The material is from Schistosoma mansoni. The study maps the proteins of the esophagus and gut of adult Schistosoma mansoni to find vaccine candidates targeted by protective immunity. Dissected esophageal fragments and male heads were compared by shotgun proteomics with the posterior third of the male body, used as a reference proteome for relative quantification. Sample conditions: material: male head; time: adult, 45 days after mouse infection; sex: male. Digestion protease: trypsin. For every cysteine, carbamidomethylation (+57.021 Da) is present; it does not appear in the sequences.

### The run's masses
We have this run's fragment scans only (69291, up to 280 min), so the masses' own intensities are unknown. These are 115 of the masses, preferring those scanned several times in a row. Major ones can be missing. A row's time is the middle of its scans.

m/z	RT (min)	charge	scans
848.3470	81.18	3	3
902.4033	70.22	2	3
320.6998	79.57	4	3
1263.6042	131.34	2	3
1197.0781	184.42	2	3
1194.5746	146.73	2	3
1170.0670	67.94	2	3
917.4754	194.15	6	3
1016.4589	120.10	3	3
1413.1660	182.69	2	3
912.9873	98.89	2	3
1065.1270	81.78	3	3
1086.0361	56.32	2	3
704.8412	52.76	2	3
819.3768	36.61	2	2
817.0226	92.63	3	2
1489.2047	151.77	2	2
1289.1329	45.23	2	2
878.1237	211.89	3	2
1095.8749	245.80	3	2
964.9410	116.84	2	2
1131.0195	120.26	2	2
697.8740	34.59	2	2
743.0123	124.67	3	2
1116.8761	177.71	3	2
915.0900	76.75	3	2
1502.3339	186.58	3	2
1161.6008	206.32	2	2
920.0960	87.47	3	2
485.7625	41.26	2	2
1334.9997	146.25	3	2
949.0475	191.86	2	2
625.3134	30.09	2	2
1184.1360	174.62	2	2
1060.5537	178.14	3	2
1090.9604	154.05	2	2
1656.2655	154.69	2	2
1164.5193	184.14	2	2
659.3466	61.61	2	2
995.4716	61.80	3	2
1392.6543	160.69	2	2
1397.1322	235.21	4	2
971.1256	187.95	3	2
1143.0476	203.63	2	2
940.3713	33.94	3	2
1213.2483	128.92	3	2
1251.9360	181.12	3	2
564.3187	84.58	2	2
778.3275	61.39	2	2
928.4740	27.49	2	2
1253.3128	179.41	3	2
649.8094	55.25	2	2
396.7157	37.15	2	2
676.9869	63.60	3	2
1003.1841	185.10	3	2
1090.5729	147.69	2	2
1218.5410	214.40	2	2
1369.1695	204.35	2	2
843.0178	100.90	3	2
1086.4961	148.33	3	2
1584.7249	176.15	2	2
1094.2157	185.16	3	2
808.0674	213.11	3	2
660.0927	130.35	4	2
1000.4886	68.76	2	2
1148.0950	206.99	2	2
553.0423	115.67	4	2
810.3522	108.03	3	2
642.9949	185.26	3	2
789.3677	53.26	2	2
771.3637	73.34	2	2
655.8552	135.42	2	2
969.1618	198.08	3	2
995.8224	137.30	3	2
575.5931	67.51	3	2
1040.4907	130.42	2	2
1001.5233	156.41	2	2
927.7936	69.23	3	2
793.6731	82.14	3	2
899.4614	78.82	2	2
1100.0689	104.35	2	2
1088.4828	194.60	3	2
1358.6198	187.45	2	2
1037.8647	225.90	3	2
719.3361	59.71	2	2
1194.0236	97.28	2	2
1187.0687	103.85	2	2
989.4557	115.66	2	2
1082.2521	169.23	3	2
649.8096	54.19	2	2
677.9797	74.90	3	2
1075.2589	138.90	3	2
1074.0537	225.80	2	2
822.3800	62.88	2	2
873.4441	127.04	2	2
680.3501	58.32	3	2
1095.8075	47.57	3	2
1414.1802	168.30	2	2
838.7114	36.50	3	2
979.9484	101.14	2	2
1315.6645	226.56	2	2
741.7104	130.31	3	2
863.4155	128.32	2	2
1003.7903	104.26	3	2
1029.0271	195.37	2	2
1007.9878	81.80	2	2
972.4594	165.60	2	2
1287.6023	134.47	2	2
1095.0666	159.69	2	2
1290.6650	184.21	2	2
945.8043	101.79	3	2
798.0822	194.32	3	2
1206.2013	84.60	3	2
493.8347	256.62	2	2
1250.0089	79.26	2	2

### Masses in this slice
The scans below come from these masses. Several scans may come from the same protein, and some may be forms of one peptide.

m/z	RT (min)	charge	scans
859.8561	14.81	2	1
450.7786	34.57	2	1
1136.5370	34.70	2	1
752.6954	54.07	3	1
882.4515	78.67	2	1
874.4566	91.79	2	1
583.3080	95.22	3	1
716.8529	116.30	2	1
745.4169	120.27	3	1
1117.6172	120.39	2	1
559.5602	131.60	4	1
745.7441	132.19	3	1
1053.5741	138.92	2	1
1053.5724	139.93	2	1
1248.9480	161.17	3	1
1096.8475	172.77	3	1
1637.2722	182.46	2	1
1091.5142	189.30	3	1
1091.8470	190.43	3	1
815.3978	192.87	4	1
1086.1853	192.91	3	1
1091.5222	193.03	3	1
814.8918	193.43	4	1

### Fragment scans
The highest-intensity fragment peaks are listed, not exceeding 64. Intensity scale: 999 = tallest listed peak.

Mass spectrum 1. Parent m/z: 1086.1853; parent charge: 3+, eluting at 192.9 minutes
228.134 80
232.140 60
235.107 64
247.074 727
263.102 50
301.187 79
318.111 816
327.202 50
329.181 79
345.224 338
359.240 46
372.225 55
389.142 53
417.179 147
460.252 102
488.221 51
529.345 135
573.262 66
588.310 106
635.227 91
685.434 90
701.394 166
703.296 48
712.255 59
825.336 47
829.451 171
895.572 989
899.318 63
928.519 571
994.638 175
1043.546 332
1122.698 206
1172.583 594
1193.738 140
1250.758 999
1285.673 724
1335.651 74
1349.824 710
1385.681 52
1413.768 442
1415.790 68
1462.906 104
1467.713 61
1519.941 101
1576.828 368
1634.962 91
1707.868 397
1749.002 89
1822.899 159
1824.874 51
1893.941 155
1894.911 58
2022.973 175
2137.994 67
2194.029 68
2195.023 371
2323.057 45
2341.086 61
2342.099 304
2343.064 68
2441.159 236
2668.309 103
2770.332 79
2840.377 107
First choice: DMAVATGGIVFGDEADMYKLEDVQLQDLGR
Confidence: near certain
Marked peaks: 232.140: y2, 345.224: y3, 460.252: y4, 588.310: y5, 701.394: y6, 829.451: y7, 928.519: y8, 1043.546: y9, 1172.583: y10, 1285.673: y11, 1413.768: y12, 1576.828: y13, 1707.868: y14, 1822.899: y15, 1893.941: y16, 2022.973: y17, 2137.994: y18, 2195.023: y19, 2342.099: y20, 2441.159: y21, 2668.309: y24, 2840.377: y26, 247.074: b2, 318.111: b3, 417.179: b4, 488.221: b5, 228.134: int(VQ), 327.202: int(GGIV), 329.181: int(VATG)

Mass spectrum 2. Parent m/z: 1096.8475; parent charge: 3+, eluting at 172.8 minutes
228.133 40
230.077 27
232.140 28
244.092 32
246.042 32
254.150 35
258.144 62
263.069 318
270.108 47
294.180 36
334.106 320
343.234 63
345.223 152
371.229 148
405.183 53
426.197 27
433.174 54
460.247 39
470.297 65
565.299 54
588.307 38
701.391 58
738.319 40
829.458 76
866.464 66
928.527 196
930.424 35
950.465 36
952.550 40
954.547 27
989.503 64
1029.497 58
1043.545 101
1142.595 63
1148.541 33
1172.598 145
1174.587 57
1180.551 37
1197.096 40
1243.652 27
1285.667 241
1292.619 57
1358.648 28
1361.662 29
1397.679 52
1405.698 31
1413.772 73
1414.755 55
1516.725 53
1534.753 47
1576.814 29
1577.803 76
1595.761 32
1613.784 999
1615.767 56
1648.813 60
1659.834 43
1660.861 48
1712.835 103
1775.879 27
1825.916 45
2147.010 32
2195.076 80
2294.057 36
Compared with scan 1, this peptide measures about 31.99 Da heavier. The peaks in common include scan 1's y6, y7, y8, y9, y10, y11, y12 and y13.
First choice: DM(ox)AVATGGIVFGDEADM(ox)YKLEDVQLQDLGR
Confidence: near certain
Marked peaks: 232.140: y2, 345.223: y3, 460.247: y4, 588.307: y5, 701.391: y6, 829.458: y7, 928.527: y8, 1043.545: y9, 1172.598: y10, 1285.667: y11, 1413.772: y12, 1576.814: y13, 263.069: b2, 334.106: b3, 433.174: b4, 2147.010: y19-CH4SO, 270.108: b3-CH4SO, 228.133: int(GGI), 371.229: int(KLE)

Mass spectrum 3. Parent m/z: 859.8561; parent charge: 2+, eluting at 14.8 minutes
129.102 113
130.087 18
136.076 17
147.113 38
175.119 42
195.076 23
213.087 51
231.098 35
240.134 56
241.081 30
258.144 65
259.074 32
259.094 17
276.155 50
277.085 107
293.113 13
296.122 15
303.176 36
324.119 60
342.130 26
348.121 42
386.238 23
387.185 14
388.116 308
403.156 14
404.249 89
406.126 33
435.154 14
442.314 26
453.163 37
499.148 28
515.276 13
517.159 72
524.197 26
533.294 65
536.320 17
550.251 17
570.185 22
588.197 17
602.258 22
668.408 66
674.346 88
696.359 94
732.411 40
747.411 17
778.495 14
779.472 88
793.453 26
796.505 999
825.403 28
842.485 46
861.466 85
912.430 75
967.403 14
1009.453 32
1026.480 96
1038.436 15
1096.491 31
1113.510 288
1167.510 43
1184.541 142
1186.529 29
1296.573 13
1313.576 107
First choice: EEM(ox)EASNSEYEKEK
Confidence: near certain
Marked peaks: 147.113: y1, 276.155: y2, 404.249: y3, 533.294: y4, 696.359: y5, 825.403: y6, 912.430: y7, 1026.480: y8, 1113.510: y9, 1184.541: y10, 1313.576: y11, 259.094: b2, 406.126: b3, 129.102: y1-H2O, 130.087: y1-NH3, 258.144: y2-H2O, 386.238: y3-H2O, 515.276: y4-H2O, 1009.453: y8-NH3, 1096.491: y9-NH3, 1167.510: y10-NH3, 1296.573: y11-NH3, 241.081: b2-H2O, 342.130: b3-CH4SO, 388.116: b3-H2O, 517.159: b4-H2O, 588.197: b5-H2O, 231.098: a2, 259.074: int(EM(ox)-H2O), 277.085: int(EM(ox)), 293.113: int(EY), 348.121: int(M(ox)EA), 387.185: int(EKE), 435.154: int(M(ox)EAS), 550.251: int(EYEK), 136.076: imm(Y)

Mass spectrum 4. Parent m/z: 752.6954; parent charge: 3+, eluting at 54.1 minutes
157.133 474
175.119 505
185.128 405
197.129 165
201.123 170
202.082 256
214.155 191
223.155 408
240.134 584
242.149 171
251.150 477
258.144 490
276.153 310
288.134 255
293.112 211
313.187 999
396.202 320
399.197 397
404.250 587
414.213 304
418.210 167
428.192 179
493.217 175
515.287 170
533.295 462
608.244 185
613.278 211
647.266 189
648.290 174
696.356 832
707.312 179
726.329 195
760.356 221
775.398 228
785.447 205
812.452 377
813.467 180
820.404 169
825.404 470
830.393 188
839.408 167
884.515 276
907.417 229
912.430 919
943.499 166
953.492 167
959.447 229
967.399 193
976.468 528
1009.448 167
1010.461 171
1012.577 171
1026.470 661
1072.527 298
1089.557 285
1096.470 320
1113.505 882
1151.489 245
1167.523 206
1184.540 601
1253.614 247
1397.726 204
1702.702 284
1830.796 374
Relative to scan 3, this peptide measures about 537.37 Da heavier. The peaks in common include that scan's y3, y4, y5, y6, y7, y8, y9 and y10. Shifted by that mass: scan 3's b3 to 943.499 (b8 here).
First choice: IAQIKEEMEASNSEYEKEK
Confidence: near certain
Marked peaks: 276.153: y2, 404.250: y3, 533.295: y4, 696.356: y5, 825.404: y6, 912.430: y7, 1026.470: y8, 1113.505: y9, 1184.540: y10, 1702.702: y14, 1830.796: y15, 185.128: b2, 313.187: b3, 812.452: b7, 943.499: b8, 1072.527: b9, 258.144: y2-H2O, 515.287: y4-H2O, 1009.448: y8-NH3, 1096.470: y9-NH3, 1167.523: y10-NH3, 648.290: y11-H2O++, 157.133: a2, 202.082: int(SN), 214.155: int(QI-CO), 242.149: int(QI), 293.112: int(EY)

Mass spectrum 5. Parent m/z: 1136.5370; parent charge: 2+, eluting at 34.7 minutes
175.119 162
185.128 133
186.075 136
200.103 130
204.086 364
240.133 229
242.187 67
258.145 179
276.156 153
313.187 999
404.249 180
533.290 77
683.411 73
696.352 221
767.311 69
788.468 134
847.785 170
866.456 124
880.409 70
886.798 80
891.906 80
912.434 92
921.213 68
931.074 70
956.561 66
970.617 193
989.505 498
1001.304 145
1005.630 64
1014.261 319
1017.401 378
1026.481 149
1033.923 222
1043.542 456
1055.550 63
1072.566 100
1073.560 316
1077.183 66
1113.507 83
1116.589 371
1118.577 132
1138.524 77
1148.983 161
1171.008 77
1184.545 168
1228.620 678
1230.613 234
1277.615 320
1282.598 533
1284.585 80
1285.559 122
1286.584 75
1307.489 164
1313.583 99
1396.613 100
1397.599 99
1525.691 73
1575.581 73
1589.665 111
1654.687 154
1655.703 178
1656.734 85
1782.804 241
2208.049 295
Compared with scan 4, this peptide measures about 16.00 Da heavier. The peaks in common include scan 4's y2, y3, y4, y5, y7, y8, y9 and y10.
First choice: IAQIKEEM(ox)EASNSEYEKEK
Confidence: near certain
Marked peaks: 276.156: y2, 404.249: y3, 533.290: y4, 696.352: y5, 912.434: y7, 1026.481: y8, 1113.507: y9, 1184.545: y10, 1313.583: y11, 1589.665: y13, 185.128: b2, 313.187: b3, 683.411: b6, 258.145: y2-H2O, 1782.804: y15-CH4SO

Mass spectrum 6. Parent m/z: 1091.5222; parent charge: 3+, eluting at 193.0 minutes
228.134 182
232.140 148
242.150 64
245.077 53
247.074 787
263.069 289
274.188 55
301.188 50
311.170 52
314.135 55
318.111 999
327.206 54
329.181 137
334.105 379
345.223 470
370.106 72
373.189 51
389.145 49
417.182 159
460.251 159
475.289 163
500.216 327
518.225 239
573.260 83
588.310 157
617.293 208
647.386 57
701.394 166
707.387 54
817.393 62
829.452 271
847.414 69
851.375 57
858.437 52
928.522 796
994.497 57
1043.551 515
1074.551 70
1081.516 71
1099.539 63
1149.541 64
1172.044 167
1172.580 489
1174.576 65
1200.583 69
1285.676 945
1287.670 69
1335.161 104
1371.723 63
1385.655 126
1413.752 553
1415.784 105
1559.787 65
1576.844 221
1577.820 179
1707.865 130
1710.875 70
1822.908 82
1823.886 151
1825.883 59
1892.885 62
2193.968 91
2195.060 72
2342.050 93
Against scan 2, this peptide measures about 15.98 Da lighter. Shared peaks include that scan's y6, y7, y8, y9, y10, y11, y12 and y13.
First choice: DMAVATGGIVFGDEADM(ox)YKLEDVQLQDLGR
Confidence: likely
Close rivals: DM(ox)AVATGGIVFGDEADMYKLEDVQLQDLGR (long shot)
The site of the modification is ambiguous.
Marked peaks (top candidate): 232.140: y2, 345.223: y3, 460.251: y4, 588.310: y5, 701.394: y6, 829.452: y7, 928.522: y8, 1043.551: y9, 1172.580: y10, 1285.676: y11, 1413.752: y12, 707.387: y12++, 1576.844: y13, 247.074: b2, 318.111: b3, 417.182: b4, 1559.787: y13-NH3, 1892.885: y16-NH3, 2193.968: y19-NH3, 228.134: int(VQ), 242.150: int(QL), 245.077: int(DE), 263.069: int(DM(ox)), 329.181: int(VATG), 334.105: int(ADM(ox)), 373.189: int(MAVA)

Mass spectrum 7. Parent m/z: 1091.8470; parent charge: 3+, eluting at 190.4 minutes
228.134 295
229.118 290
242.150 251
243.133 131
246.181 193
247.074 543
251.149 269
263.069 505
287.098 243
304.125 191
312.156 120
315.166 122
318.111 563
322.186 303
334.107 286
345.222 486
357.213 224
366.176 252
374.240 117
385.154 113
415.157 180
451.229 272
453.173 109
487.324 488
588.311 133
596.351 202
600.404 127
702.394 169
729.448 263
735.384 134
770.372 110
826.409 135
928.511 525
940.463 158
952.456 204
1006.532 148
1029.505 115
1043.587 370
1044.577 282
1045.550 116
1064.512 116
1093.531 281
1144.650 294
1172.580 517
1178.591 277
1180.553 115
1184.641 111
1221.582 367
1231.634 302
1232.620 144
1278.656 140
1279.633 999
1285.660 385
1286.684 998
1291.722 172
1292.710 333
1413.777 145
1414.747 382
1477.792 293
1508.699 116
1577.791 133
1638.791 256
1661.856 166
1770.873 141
First choice: unassigned

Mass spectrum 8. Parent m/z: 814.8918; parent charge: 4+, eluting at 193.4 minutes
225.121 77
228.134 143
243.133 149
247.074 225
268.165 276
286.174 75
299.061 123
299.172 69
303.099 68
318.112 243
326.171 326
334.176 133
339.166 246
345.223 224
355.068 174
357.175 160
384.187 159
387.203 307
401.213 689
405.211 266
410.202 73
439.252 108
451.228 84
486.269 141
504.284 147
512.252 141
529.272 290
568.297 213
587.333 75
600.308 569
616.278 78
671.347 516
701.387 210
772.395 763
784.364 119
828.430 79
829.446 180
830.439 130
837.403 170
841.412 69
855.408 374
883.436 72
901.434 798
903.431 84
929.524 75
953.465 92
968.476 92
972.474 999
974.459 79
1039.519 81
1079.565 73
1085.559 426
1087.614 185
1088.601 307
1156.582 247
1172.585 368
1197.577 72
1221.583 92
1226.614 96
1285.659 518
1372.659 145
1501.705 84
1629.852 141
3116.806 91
The same neutral mass as scan 1, at another charge. The peaks in common include that scan's b2, b3, y3, y6, y7, y10 and y11.
First choice: DMAVATGGIVFGDEADMYKLEDVQLQDLGR
Confidence: toss-up
Marked peaks: 345.223: y3, 701.387: y6, 829.446: y7, 1172.585: y10, 1285.659: y11, 247.074: b2, 318.112: b3, 903.431: y15-NH3++
Probably co-isolated: VSVFAPVELESEALAETAAQPER (3+), giving 286.174: b3, 401.213: y3, 529.272: y4, 600.308: y5, 671.347: y6, 772.395: y7, 901.434: y8, 972.474: y9, 1085.559: y10, 1156.582: y11, 1372.659: y13, 1501.705: y14

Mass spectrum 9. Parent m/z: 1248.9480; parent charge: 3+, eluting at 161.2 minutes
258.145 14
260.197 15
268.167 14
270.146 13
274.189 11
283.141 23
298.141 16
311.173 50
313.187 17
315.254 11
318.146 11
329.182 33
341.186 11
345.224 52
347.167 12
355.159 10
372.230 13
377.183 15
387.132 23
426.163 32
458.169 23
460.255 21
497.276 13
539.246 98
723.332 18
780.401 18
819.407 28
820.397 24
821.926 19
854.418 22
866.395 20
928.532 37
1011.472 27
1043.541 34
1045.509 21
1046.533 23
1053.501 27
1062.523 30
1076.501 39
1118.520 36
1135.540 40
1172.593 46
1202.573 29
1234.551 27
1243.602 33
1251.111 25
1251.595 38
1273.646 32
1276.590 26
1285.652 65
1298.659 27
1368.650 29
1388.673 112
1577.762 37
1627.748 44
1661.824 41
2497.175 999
Relative to scan 2, this peptide measures about 456.30 Da heavier. Shared peaks include scan 2's y3, y4, y8, y9, y10 and y11.
First choice: NTLKDM(ox)AVATGGIVFGDEADM(ox)YKLEDVQLQDLGR
Confidence: toss-up
Marked peaks: 345.224: y3, 460.255: y4, 928.532: y8, 1043.541: y9, 1172.593: y10, 1285.652: y11, 329.182: b3, 1011.472: b20++, 780.401: y13-NH3++, 311.173: b3-H2O, 1076.501: b21-NH3++

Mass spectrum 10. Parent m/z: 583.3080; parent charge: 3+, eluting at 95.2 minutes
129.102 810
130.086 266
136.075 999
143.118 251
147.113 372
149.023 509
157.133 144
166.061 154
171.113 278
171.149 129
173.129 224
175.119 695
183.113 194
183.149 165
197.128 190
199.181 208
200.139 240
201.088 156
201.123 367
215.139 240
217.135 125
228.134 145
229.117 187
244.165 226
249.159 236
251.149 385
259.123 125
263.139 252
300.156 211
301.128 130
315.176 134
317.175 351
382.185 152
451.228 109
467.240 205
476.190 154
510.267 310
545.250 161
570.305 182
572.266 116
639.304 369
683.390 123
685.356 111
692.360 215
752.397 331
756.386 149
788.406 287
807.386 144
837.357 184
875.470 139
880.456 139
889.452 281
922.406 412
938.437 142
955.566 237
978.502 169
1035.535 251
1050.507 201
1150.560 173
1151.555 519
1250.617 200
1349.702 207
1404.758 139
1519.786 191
First choice: VAEVVVTKDDCLLMR
Confidence: near certain
Marked peaks: 175.119: y1, 692.360: y5, 807.386: y6, 922.406: y7, 1050.507: y8, 1151.555: y9, 1250.617: y10, 1349.702: y11, 171.113: b2, 300.156: b3, 143.118: a2

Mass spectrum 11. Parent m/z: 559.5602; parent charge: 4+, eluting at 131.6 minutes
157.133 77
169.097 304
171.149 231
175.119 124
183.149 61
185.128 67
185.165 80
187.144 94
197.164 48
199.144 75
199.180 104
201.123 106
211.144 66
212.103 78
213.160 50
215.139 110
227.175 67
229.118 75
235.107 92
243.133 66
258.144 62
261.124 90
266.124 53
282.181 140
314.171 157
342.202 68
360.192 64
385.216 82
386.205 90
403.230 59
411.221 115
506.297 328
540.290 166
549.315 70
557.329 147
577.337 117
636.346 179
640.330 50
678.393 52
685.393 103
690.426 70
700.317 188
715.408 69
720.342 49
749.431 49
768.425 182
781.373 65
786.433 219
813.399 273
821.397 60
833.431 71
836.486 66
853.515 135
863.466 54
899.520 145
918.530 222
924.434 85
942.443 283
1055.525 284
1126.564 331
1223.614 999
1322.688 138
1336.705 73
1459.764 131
First choice: KIN(deam)SIQTLLPALELCHQQK
Confidence: very likely
Marked peaks: 403.230: y3, 540.290: y4, 700.317: y5, 813.399: y6, 942.443: y7, 1055.525: y8, 1126.564: y9, 1223.614: y10, 1336.705: y11, 557.329: b5, 685.393: b6, 786.433: b7, 899.520: b8, 258.144: y2-NH3, 385.216: y3-H2O, 386.205: y3-NH3, 924.434: y7-H2O, 768.425: b7-H2O, 157.133: int(AL-CO), 169.097: int(PA), 183.149: int(LP-CO), 185.128: int(AL), 187.144: int(TL-CO), 199.180: int(LL-CO), 201.123: int(SI), 211.144: int(LP), 215.139: int(TL), 227.175: int(LL), 229.118: int(IN(deam)), 243.133: int(LE), 266.124: int(HQ), 282.181: int(LPA), 314.171: int(ALE), 411.221: int(PALE)

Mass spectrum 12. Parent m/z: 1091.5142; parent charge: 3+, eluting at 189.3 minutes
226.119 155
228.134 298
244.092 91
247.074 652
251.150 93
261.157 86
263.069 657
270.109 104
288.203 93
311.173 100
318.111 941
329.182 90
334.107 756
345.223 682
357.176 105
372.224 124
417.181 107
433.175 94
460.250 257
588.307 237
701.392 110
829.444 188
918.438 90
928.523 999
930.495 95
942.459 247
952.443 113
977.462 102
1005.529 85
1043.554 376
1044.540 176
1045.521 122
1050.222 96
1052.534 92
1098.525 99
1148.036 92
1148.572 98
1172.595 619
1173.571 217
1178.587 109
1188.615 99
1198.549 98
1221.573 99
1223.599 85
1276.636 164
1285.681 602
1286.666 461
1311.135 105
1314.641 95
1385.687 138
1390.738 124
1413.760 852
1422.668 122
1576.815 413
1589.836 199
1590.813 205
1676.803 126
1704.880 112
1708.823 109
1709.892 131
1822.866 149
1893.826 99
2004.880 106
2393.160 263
Relative to scan 2, the neutral mass is about 16.00 Da lighter. Shared peaks include that scan's y6, y7, y8, y9, y10, y11, y12 and y13.
First choice: DM(ox)AVATGGIVFGDEADMYKLEDVQLQDLGR
Confidence: likely
Close rivals: DMAVATGGIVFGDEADM(ox)YKLEDVQLQDLGR (long shot)
The site of the modification is ambiguous.
Marked peaks (top candidate): 345.223: y3, 460.250: y4, 588.307: y5, 701.392: y6, 829.444: y7, 928.523: y8, 1043.554: y9, 1172.595: y10, 1285.681: y11, 1413.760: y12, 1576.815: y13, 1822.866: y15, 263.069: b2, 334.107: b3, 433.175: b4, 270.109: b3-CH4SO, 228.134: int(VQ), 244.092: int(QD), 247.074: int(DM), 318.111: int(ADM), 329.182: int(VATG), 357.176: int(LQD)

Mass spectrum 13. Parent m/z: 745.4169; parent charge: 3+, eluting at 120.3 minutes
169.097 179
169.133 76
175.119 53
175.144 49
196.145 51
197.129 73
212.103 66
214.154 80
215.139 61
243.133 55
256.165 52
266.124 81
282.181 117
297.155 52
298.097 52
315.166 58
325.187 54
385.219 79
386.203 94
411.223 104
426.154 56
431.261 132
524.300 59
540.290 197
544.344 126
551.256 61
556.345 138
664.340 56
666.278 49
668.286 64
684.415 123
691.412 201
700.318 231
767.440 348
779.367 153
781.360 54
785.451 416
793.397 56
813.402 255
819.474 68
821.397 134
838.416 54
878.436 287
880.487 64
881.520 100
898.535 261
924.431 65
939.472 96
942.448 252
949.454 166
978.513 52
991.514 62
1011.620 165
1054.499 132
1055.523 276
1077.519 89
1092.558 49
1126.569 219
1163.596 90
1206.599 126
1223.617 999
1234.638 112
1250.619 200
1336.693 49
Relative to scan 11, this peptide measures about 0.98 Da lighter. Shared peaks include scan 11's y4, y5, y6, y7, y8, y9, y10 and y11. Moved by the same mass: scan 11's b5 to 556.345, b7 to 785.451, b8 to 898.535.
First choice: KINSIQTLLPALELCHQQK
Confidence: near certain
Marked peaks: 540.290: y4, 700.318: y5, 813.402: y6, 942.448: y7, 1055.523: y8, 1126.569: y9, 1223.617: y10, 1336.693: y11, 556.345: b5, 785.451: b7, 898.535: b8, 1011.620: b9, 385.219: y3-H2O, 386.203: y3-NH3, 924.431: y7-H2O, 1206.599: y10-NH3, 767.440: b7-H2O, 169.097: int(PA), 197.129: int(TL-H2O), 215.139: int(TL), 243.133: int(LE), 266.124: int(HQ), 282.181: int(LPA), 297.155: int(INS-H2O), 298.097: int(CH), 315.166: int(INS), 411.223: int(PALE), 426.154: int(CHQ)

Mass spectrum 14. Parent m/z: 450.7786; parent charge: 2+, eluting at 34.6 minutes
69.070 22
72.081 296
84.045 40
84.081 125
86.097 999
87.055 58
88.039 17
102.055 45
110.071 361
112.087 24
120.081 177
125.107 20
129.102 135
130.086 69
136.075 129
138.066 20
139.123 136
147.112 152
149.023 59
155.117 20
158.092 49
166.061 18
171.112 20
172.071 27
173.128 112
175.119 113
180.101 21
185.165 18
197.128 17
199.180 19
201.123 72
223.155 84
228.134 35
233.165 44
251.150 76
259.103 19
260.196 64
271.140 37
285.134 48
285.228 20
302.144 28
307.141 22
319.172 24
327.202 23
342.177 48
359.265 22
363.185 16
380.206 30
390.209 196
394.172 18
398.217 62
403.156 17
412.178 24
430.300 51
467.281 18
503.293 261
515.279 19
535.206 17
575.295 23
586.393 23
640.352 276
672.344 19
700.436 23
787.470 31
First choice: LSNGVAVIK
Confidence: near certain
Marked peaks: 147.112: y1, 260.196: y2, 359.265: y3, 430.300: y4, 586.393: y6, 700.436: y7, 787.470: y8, 201.123: b2, 129.102: y1-H2O, 130.086: y1-NH3, 173.128: a2, 228.134: int(GVA), 259.103: int(SNG), 271.140: int(NGV), 327.202: int(GVAV), 342.177: int(NGVA), 72.081: imm(V), 84.081: imm(K-NH3), 86.097: imm(L/I), 87.055: imm(N)

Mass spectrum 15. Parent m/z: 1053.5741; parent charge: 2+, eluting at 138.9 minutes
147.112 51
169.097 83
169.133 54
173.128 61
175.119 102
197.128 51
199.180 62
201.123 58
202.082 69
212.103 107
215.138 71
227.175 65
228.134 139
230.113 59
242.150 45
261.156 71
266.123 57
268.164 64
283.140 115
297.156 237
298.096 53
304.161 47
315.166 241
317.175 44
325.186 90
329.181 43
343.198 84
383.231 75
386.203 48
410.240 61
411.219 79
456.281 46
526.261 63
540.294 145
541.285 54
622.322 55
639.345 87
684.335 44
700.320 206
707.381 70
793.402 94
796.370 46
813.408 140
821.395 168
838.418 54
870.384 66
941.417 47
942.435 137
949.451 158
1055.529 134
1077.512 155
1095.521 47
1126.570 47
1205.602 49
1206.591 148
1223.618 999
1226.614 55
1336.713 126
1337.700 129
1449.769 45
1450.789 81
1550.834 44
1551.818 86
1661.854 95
Relative to scan 13, this peptide measures about 128.10 Da lighter. Recurring here: scan 13's y4, y5, y6, y7, y8, y9, y10 and y11.
First choice: INSIQTLLPALELCHQQK
Confidence: near certain
Marked peaks: 147.112: y1, 540.294: y4, 700.320: y5, 813.408: y6, 942.435: y7, 1055.529: y8, 1126.570: y9, 1223.618: y10, 1336.713: y11, 1449.769: y12, 1550.834: y13, 228.134: b2, 315.166: b3, 386.203: y3-NH3, 796.370: y6-NH3, 1205.602: y10-H2O, 1206.591: y10-NH3, 1661.854: y14-NH3, 297.156: b3-H2O, 410.240: b4-H2O, 411.219: b4-NH3, 639.345: b6-H2O, 169.097: int(PA), 173.128: int(SI-CO), 197.128: int(TL-H2O), 199.180: int(LL-CO), 201.123: int(SI), 202.082: int(NS), 212.103: int(QT-H2O), 215.138: int(TL), 227.175: int(LL), 230.113: int(QT), 242.150: int(IQ), 266.123: int(HQ), 298.096: int(CH), 325.186: int(IQT-H2O), 329.181: int(SIQ), 343.198: int(IQT), 456.281: int(IQTL), 684.335: int(PALELC)

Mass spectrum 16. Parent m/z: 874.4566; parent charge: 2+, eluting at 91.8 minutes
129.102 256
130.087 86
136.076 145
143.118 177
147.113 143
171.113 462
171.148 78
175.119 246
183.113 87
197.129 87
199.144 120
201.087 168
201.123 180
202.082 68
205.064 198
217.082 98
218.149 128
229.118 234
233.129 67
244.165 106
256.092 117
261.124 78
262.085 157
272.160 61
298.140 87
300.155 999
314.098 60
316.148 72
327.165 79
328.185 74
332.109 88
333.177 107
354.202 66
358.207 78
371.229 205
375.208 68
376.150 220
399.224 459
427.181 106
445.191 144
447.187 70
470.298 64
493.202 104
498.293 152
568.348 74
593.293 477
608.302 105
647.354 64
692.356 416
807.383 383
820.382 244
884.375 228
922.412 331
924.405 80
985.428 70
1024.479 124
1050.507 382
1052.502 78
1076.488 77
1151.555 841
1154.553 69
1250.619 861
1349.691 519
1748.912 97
The same neutral mass as scan 10, at another charge, but 3 min earlier. The peaks in common include scan 10's y1, y5, y6, y7, y8, y9, y10 and y11.
First choice: VAEVVVTKDDCLLMR
Confidence: near certain
Marked peaks: 175.119: y1, 692.356: y5, 807.383: y6, 922.412: y7, 1050.507: y8, 1151.555: y9, 1250.619: y10, 1349.691: y11, 171.113: b2, 300.155: b3, 399.224: b4, 498.293: b5, 143.118: a2, 272.160: a3, 371.229: a4, 470.298: a5, 171.148: int(VV-CO), 183.113: int(VT-H2O), 199.144: int(VV), 201.087: int(AE), 201.123: int(VT), 229.118: int(EV), 328.185: int(EVV)

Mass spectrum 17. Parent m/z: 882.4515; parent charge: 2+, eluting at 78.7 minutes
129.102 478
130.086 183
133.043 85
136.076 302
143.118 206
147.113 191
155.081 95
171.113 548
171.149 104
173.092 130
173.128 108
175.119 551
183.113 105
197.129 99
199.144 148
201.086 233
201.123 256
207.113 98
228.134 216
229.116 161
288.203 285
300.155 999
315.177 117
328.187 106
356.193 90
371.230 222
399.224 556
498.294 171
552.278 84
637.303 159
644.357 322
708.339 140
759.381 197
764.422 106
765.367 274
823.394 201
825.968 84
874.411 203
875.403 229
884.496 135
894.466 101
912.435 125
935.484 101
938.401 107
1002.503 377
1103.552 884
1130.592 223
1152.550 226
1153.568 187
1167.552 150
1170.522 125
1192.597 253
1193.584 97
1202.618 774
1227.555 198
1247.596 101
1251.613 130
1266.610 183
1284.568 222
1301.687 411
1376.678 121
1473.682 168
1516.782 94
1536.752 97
Relative to scan 10, this peptide measures about 15.99 Da heavier. The peaks in common include that scan's b2, b3 and y1. Moved by the same mass: scan 10's y5 to 708.339, y7 to 938.401, y9 to 1167.552, y10 to 1266.610.
First choice: VAEVVVTKDDCLLM(ox)R
Confidence: near certain
Marked peaks: 175.119: y1, 708.339: y5, 823.394: y6, 938.401: y7, 1167.552: y9, 1266.610: y10, 171.113: b2, 300.155: b3, 399.224: b4, 498.294: b5, 644.357: y5-CH4SO, 759.381: y6-CH4SO, 874.411: y7-CH4SO, 1002.503: y8-CH4SO, 1103.552: y9-CH4SO, 1202.618: y10-CH4SO, 1301.687: y11-CH4SO, 143.118: a2, 371.230: a4, 328.187: int(EVV), 133.043: imm(C(cam))

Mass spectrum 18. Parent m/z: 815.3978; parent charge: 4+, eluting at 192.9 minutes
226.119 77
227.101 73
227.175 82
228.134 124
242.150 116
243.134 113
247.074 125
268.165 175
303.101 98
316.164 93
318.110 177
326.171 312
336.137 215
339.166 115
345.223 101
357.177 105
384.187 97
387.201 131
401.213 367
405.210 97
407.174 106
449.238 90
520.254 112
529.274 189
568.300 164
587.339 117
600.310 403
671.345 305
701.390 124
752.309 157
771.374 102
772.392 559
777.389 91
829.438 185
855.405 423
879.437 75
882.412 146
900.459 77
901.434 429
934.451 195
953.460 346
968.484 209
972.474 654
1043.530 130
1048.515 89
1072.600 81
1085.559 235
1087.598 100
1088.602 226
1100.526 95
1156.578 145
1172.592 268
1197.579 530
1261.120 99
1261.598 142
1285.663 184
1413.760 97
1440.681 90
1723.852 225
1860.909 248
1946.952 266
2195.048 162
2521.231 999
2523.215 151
First choice: DMAVATGGIVFGDEADMYKLEDVQLQDLGR via the M+2 peak
Confidence: very likely
Marked peaks: 345.223: y3, 701.390: y6, 829.438: y7, 1043.530: y9, 1172.592: y10, 1285.663: y11, 1413.760: y12, 2195.048: y19, 247.074: b2, 318.110: b3

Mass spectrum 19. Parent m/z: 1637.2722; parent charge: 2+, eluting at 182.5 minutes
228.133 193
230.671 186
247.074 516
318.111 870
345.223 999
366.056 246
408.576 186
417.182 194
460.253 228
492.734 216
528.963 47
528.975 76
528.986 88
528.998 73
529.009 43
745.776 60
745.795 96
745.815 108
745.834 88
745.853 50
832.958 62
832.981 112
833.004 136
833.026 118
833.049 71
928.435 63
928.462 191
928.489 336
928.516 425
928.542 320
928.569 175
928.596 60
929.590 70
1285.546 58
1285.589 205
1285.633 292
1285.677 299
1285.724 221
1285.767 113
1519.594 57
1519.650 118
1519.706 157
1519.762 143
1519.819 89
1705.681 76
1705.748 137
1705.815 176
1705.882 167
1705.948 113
First choice: DMAVATGGIVFGDEADM(ox)YKLEDVQLQDLGR via the M+1 peak
Confidence: very likely
Marked peaks: 345.223: y3, 460.253: y4, 928.516: y8, 1285.677: y11, 1285.633: y22++, 247.074: b2, 318.111: b3, 417.182: b4, 1705.882: y14-H2O, 228.133: int(VQ)

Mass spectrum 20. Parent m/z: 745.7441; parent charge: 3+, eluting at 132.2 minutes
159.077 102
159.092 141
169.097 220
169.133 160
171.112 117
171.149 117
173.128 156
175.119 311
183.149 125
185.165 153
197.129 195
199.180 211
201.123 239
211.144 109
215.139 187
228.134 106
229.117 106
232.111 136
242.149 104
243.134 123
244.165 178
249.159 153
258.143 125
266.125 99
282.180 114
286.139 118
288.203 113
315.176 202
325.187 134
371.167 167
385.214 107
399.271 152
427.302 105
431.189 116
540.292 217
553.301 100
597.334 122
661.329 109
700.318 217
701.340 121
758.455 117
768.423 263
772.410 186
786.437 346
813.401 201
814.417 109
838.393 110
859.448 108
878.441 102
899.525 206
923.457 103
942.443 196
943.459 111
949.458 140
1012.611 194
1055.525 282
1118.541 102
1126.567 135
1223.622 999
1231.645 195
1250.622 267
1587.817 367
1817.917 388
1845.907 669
Same neutral mass as scan 11, at another charge. Shared peaks include scan 11's b8, y4, y5, y6, y7, y8, y9 and y10.
First choice: KIN(deam)SIQTLLPALELCHQQK
Confidence: likely
Close rivals: KINSIQ(deam)TLLPALELCHQQK (long shot)
The site of the modification is ambiguous.
Marked peaks (top candidate): 540.292: y4, 700.318: y5, 813.401: y6, 942.443: y7, 1055.525: y8, 1126.567: y9, 1223.622: y10, 786.437: b7, 899.525: b8, 1012.611: b9, 258.143: y2-NH3, 768.423: b7-H2O, 385.214: b7-NH3++, 282.180: int(LPA)

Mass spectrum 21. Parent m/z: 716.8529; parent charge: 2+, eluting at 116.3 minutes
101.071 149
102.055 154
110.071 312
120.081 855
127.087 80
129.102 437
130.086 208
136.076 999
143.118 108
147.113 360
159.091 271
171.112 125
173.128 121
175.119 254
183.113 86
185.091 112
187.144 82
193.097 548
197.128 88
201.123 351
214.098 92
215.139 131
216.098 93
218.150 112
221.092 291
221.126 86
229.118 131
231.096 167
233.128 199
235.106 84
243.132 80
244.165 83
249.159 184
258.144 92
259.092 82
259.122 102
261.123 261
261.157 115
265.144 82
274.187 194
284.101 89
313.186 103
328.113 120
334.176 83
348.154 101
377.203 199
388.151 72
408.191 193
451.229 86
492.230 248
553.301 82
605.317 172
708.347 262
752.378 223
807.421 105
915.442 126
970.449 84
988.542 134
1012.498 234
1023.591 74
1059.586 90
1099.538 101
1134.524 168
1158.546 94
First choice: GYISPYFLN(deam)TEK
Confidence: near certain
Marked peaks: 147.113: y1, 377.203: y3, 492.230: y4, 605.317: y5, 752.378: y6, 915.442: y7, 1012.498: y8, 1099.538: y9, 221.092: b2, 334.176: b3, 129.102: y1-H2O, 130.086: y1-NH3, 258.144: y2-H2O, 193.097: a2, 173.128: int(IS-CO), 183.113: int(IS-H2O), 185.091: int(SP), 201.123: int(IS), 229.118: int(LN(deam)), 231.096: int(TE), 233.128: int(PY-CO), 261.123: int(PY), 348.154: int(SPY), 408.191: int(PYF), 102.055: imm(E), 120.081: imm(F), 136.076: imm(Y)

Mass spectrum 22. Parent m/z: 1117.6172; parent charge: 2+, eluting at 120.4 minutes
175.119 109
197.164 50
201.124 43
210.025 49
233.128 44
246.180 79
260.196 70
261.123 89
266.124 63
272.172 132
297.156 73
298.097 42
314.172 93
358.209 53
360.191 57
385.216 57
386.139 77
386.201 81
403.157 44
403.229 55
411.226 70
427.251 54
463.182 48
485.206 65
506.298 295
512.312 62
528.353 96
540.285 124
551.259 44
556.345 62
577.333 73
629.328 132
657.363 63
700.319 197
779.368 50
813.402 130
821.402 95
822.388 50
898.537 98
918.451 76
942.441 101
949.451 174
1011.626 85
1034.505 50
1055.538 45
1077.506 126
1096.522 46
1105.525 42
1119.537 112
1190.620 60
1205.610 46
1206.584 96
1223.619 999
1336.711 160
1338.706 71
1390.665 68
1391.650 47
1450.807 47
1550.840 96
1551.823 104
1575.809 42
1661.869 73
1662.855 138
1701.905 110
The same neutral mass as scan 13, in a different charge state and at about the same time. Recurring here: scan 13's b9, y4, y5, y6, y7, y8, y10 and y11.
First choice: KINSIQTLLPALELCHQQK
Confidence: near certain
Marked peaks: 403.229: y3, 540.285: y4, 700.319: y5, 813.402: y6, 942.441: y7, 1055.538: y8, 1223.619: y10, 1336.711: y11, 1550.840: y13, 556.345: b5, 898.537: b8, 1011.626: b9, 385.216: y3-H2O, 386.201: y3-NH3, 1205.610: y10-H2O, 1206.584: y10-NH3, 1661.869: y14-NH3, 528.353: a5, 314.172: int(ALE), 411.226: int(PALE)

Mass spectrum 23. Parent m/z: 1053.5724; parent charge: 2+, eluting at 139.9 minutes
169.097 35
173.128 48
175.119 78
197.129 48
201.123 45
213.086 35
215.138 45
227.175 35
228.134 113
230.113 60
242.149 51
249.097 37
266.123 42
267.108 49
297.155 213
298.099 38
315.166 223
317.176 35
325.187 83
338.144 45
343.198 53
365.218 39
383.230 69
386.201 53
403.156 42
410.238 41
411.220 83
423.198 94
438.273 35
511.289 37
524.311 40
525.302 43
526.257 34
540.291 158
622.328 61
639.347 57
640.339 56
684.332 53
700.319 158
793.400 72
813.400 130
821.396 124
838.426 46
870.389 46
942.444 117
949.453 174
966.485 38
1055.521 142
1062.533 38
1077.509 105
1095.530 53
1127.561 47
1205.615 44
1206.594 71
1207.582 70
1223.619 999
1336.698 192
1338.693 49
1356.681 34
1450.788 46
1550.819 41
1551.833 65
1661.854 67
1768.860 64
The same precursor as scan 15. The peaks in common include that scan's y4, y5, y6, y7, y8, y10, y11 and y13.
First choice: INSIQTLLPALELCHQQK
Confidence: near certain
Marked peaks: 540.291: y4, 700.319: y5, 813.400: y6, 942.444: y7, 1055.521: y8, 1223.619: y10, 1336.698: y11, 1550.819: y13, 228.134: b2, 315.166: b3, 386.201: y3-NH3, 1205.615: y10-H2O, 1206.594: y10-NH3, 1661.854: y14-NH3, 297.155: b3-H2O, 410.238: b4-H2O, 411.220: b4-NH3, 639.347: b6-H2O, 640.339: b6-NH3, 169.097: int(PA), 173.128: int(SI-CO), 197.129: int(TL-H2O), 201.123: int(SI), 215.138: int(TL), 227.175: int(LL), 230.113: int(QT), 242.149: int(IQ), 266.123: int(HQ), 298.099: int(CH), 325.187: int(IQT-H2O), 343.198: int(IQT), 524.311: int(PALEL), 684.332: int(PALELC), 1551.833: y13 13C

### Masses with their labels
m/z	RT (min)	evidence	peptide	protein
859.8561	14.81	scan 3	EEM(ox)EASNSEYEKEK	Heat shock protein HSP60, putative (A0A3Q0KC41)
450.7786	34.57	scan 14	LSNGVAVIK	Heat shock protein HSP60, putative (A0A3Q0KC41)
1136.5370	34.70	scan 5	IAQIKEEM(ox)EASNSEYEKEK	Heat shock protein HSP60, putative (A0A3Q0KC41)
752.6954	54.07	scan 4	IAQIKEEMEASNSEYEKEK	Heat shock protein HSP60, putative (A0A3Q0KC41)
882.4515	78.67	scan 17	VAEVVVTKDDCLLM(ox)R	Heat shock protein HSP60, putative (A0A3Q0KC41)
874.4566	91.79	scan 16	VAEVVVTKDDCLLMR	Heat shock protein HSP60, putative (A0A3Q0KC41)
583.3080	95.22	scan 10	VAEVVVTKDDCLLMR	Heat shock protein HSP60, putative (A0A3Q0KC41)
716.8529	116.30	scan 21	GYISPYFLN(deam)TEK	Heat shock protein HSP60, putative (A0A3Q0KC41)
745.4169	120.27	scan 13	KINSIQTLLPALELCHQQK	Heat shock protein HSP60, putative (A0A3Q0KC41)
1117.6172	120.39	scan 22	KINSIQTLLPALELCHQQK	Heat shock protein HSP60, putative (A0A3Q0KC41)
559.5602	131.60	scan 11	KIN(deam)SIQTLLPALELCHQQK	Heat shock protein HSP60, putative (A0A3Q0KC41)
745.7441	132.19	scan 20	KIN(deam)SIQTLLPALELCHQQK (site uncertain)	Heat shock protein HSP60, putative (A0A3Q0KC41)
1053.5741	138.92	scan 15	INSIQTLLPALELCHQQK	Heat shock protein HSP60, putative (A0A3Q0KC41)
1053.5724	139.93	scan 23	INSIQTLLPALELCHQQK	Heat shock protein HSP60, putative (A0A3Q0KC41)
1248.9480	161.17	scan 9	NTLKDM(ox)AVATGGIVFGDEADM(ox)YKLEDVQLQDLGR (uncertain)	Heat shock protein HSP60, putative (A0A3Q0KC41), if the peptide is right
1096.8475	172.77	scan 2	DM(ox)AVATGGIVFGDEADM(ox)YKLEDVQLQDLGR	Heat shock protein HSP60, putative (A0A3Q0KC41)
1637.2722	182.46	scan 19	DMAVATGGIVFGDEADM(ox)YKLEDVQLQDLGR via the M+1 peak	Heat shock protein HSP60, putative (A0A3Q0KC41)
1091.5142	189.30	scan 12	DM(ox)AVATGGIVFGDEADMYKLEDVQLQDLGR (site uncertain)	Heat shock protein HSP60, putative (A0A3Q0KC41)
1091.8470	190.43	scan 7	no label	-
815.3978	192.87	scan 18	DMAVATGGIVFGDEADMYKLEDVQLQDLGR via the M+2 peak	Heat shock protein HSP60, putative (A0A3Q0KC41)
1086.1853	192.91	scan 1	DMAVATGGIVFGDEADMYKLEDVQLQDLGR	Heat shock protein HSP60, putative (A0A3Q0KC41)
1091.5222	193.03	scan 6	DMAVATGGIVFGDEADM(ox)YKLEDVQLQDLGR (site uncertain)	Heat shock protein HSP60, putative (A0A3Q0KC41)
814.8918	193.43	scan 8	DMAVATGGIVFGDEADMYKLEDVQLQDLGR (uncertain)	Heat shock protein HSP60, putative (A0A3Q0KC41), if the peptide is right

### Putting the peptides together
- Scans 1, 2, 3, 4, 5, 6, 10, 11, 12, 13, 14, 15, 16, 17, 18, 19, 20, 21, 22 and 23: 8 peptides of Heat shock protein HSP60, putative (A0A3Q0KC41). These scans cover residues 220-231, 248-266, 313-357, 369-387 and 395-403 of its 572 residues. Scans 8 and 9 may belong here too.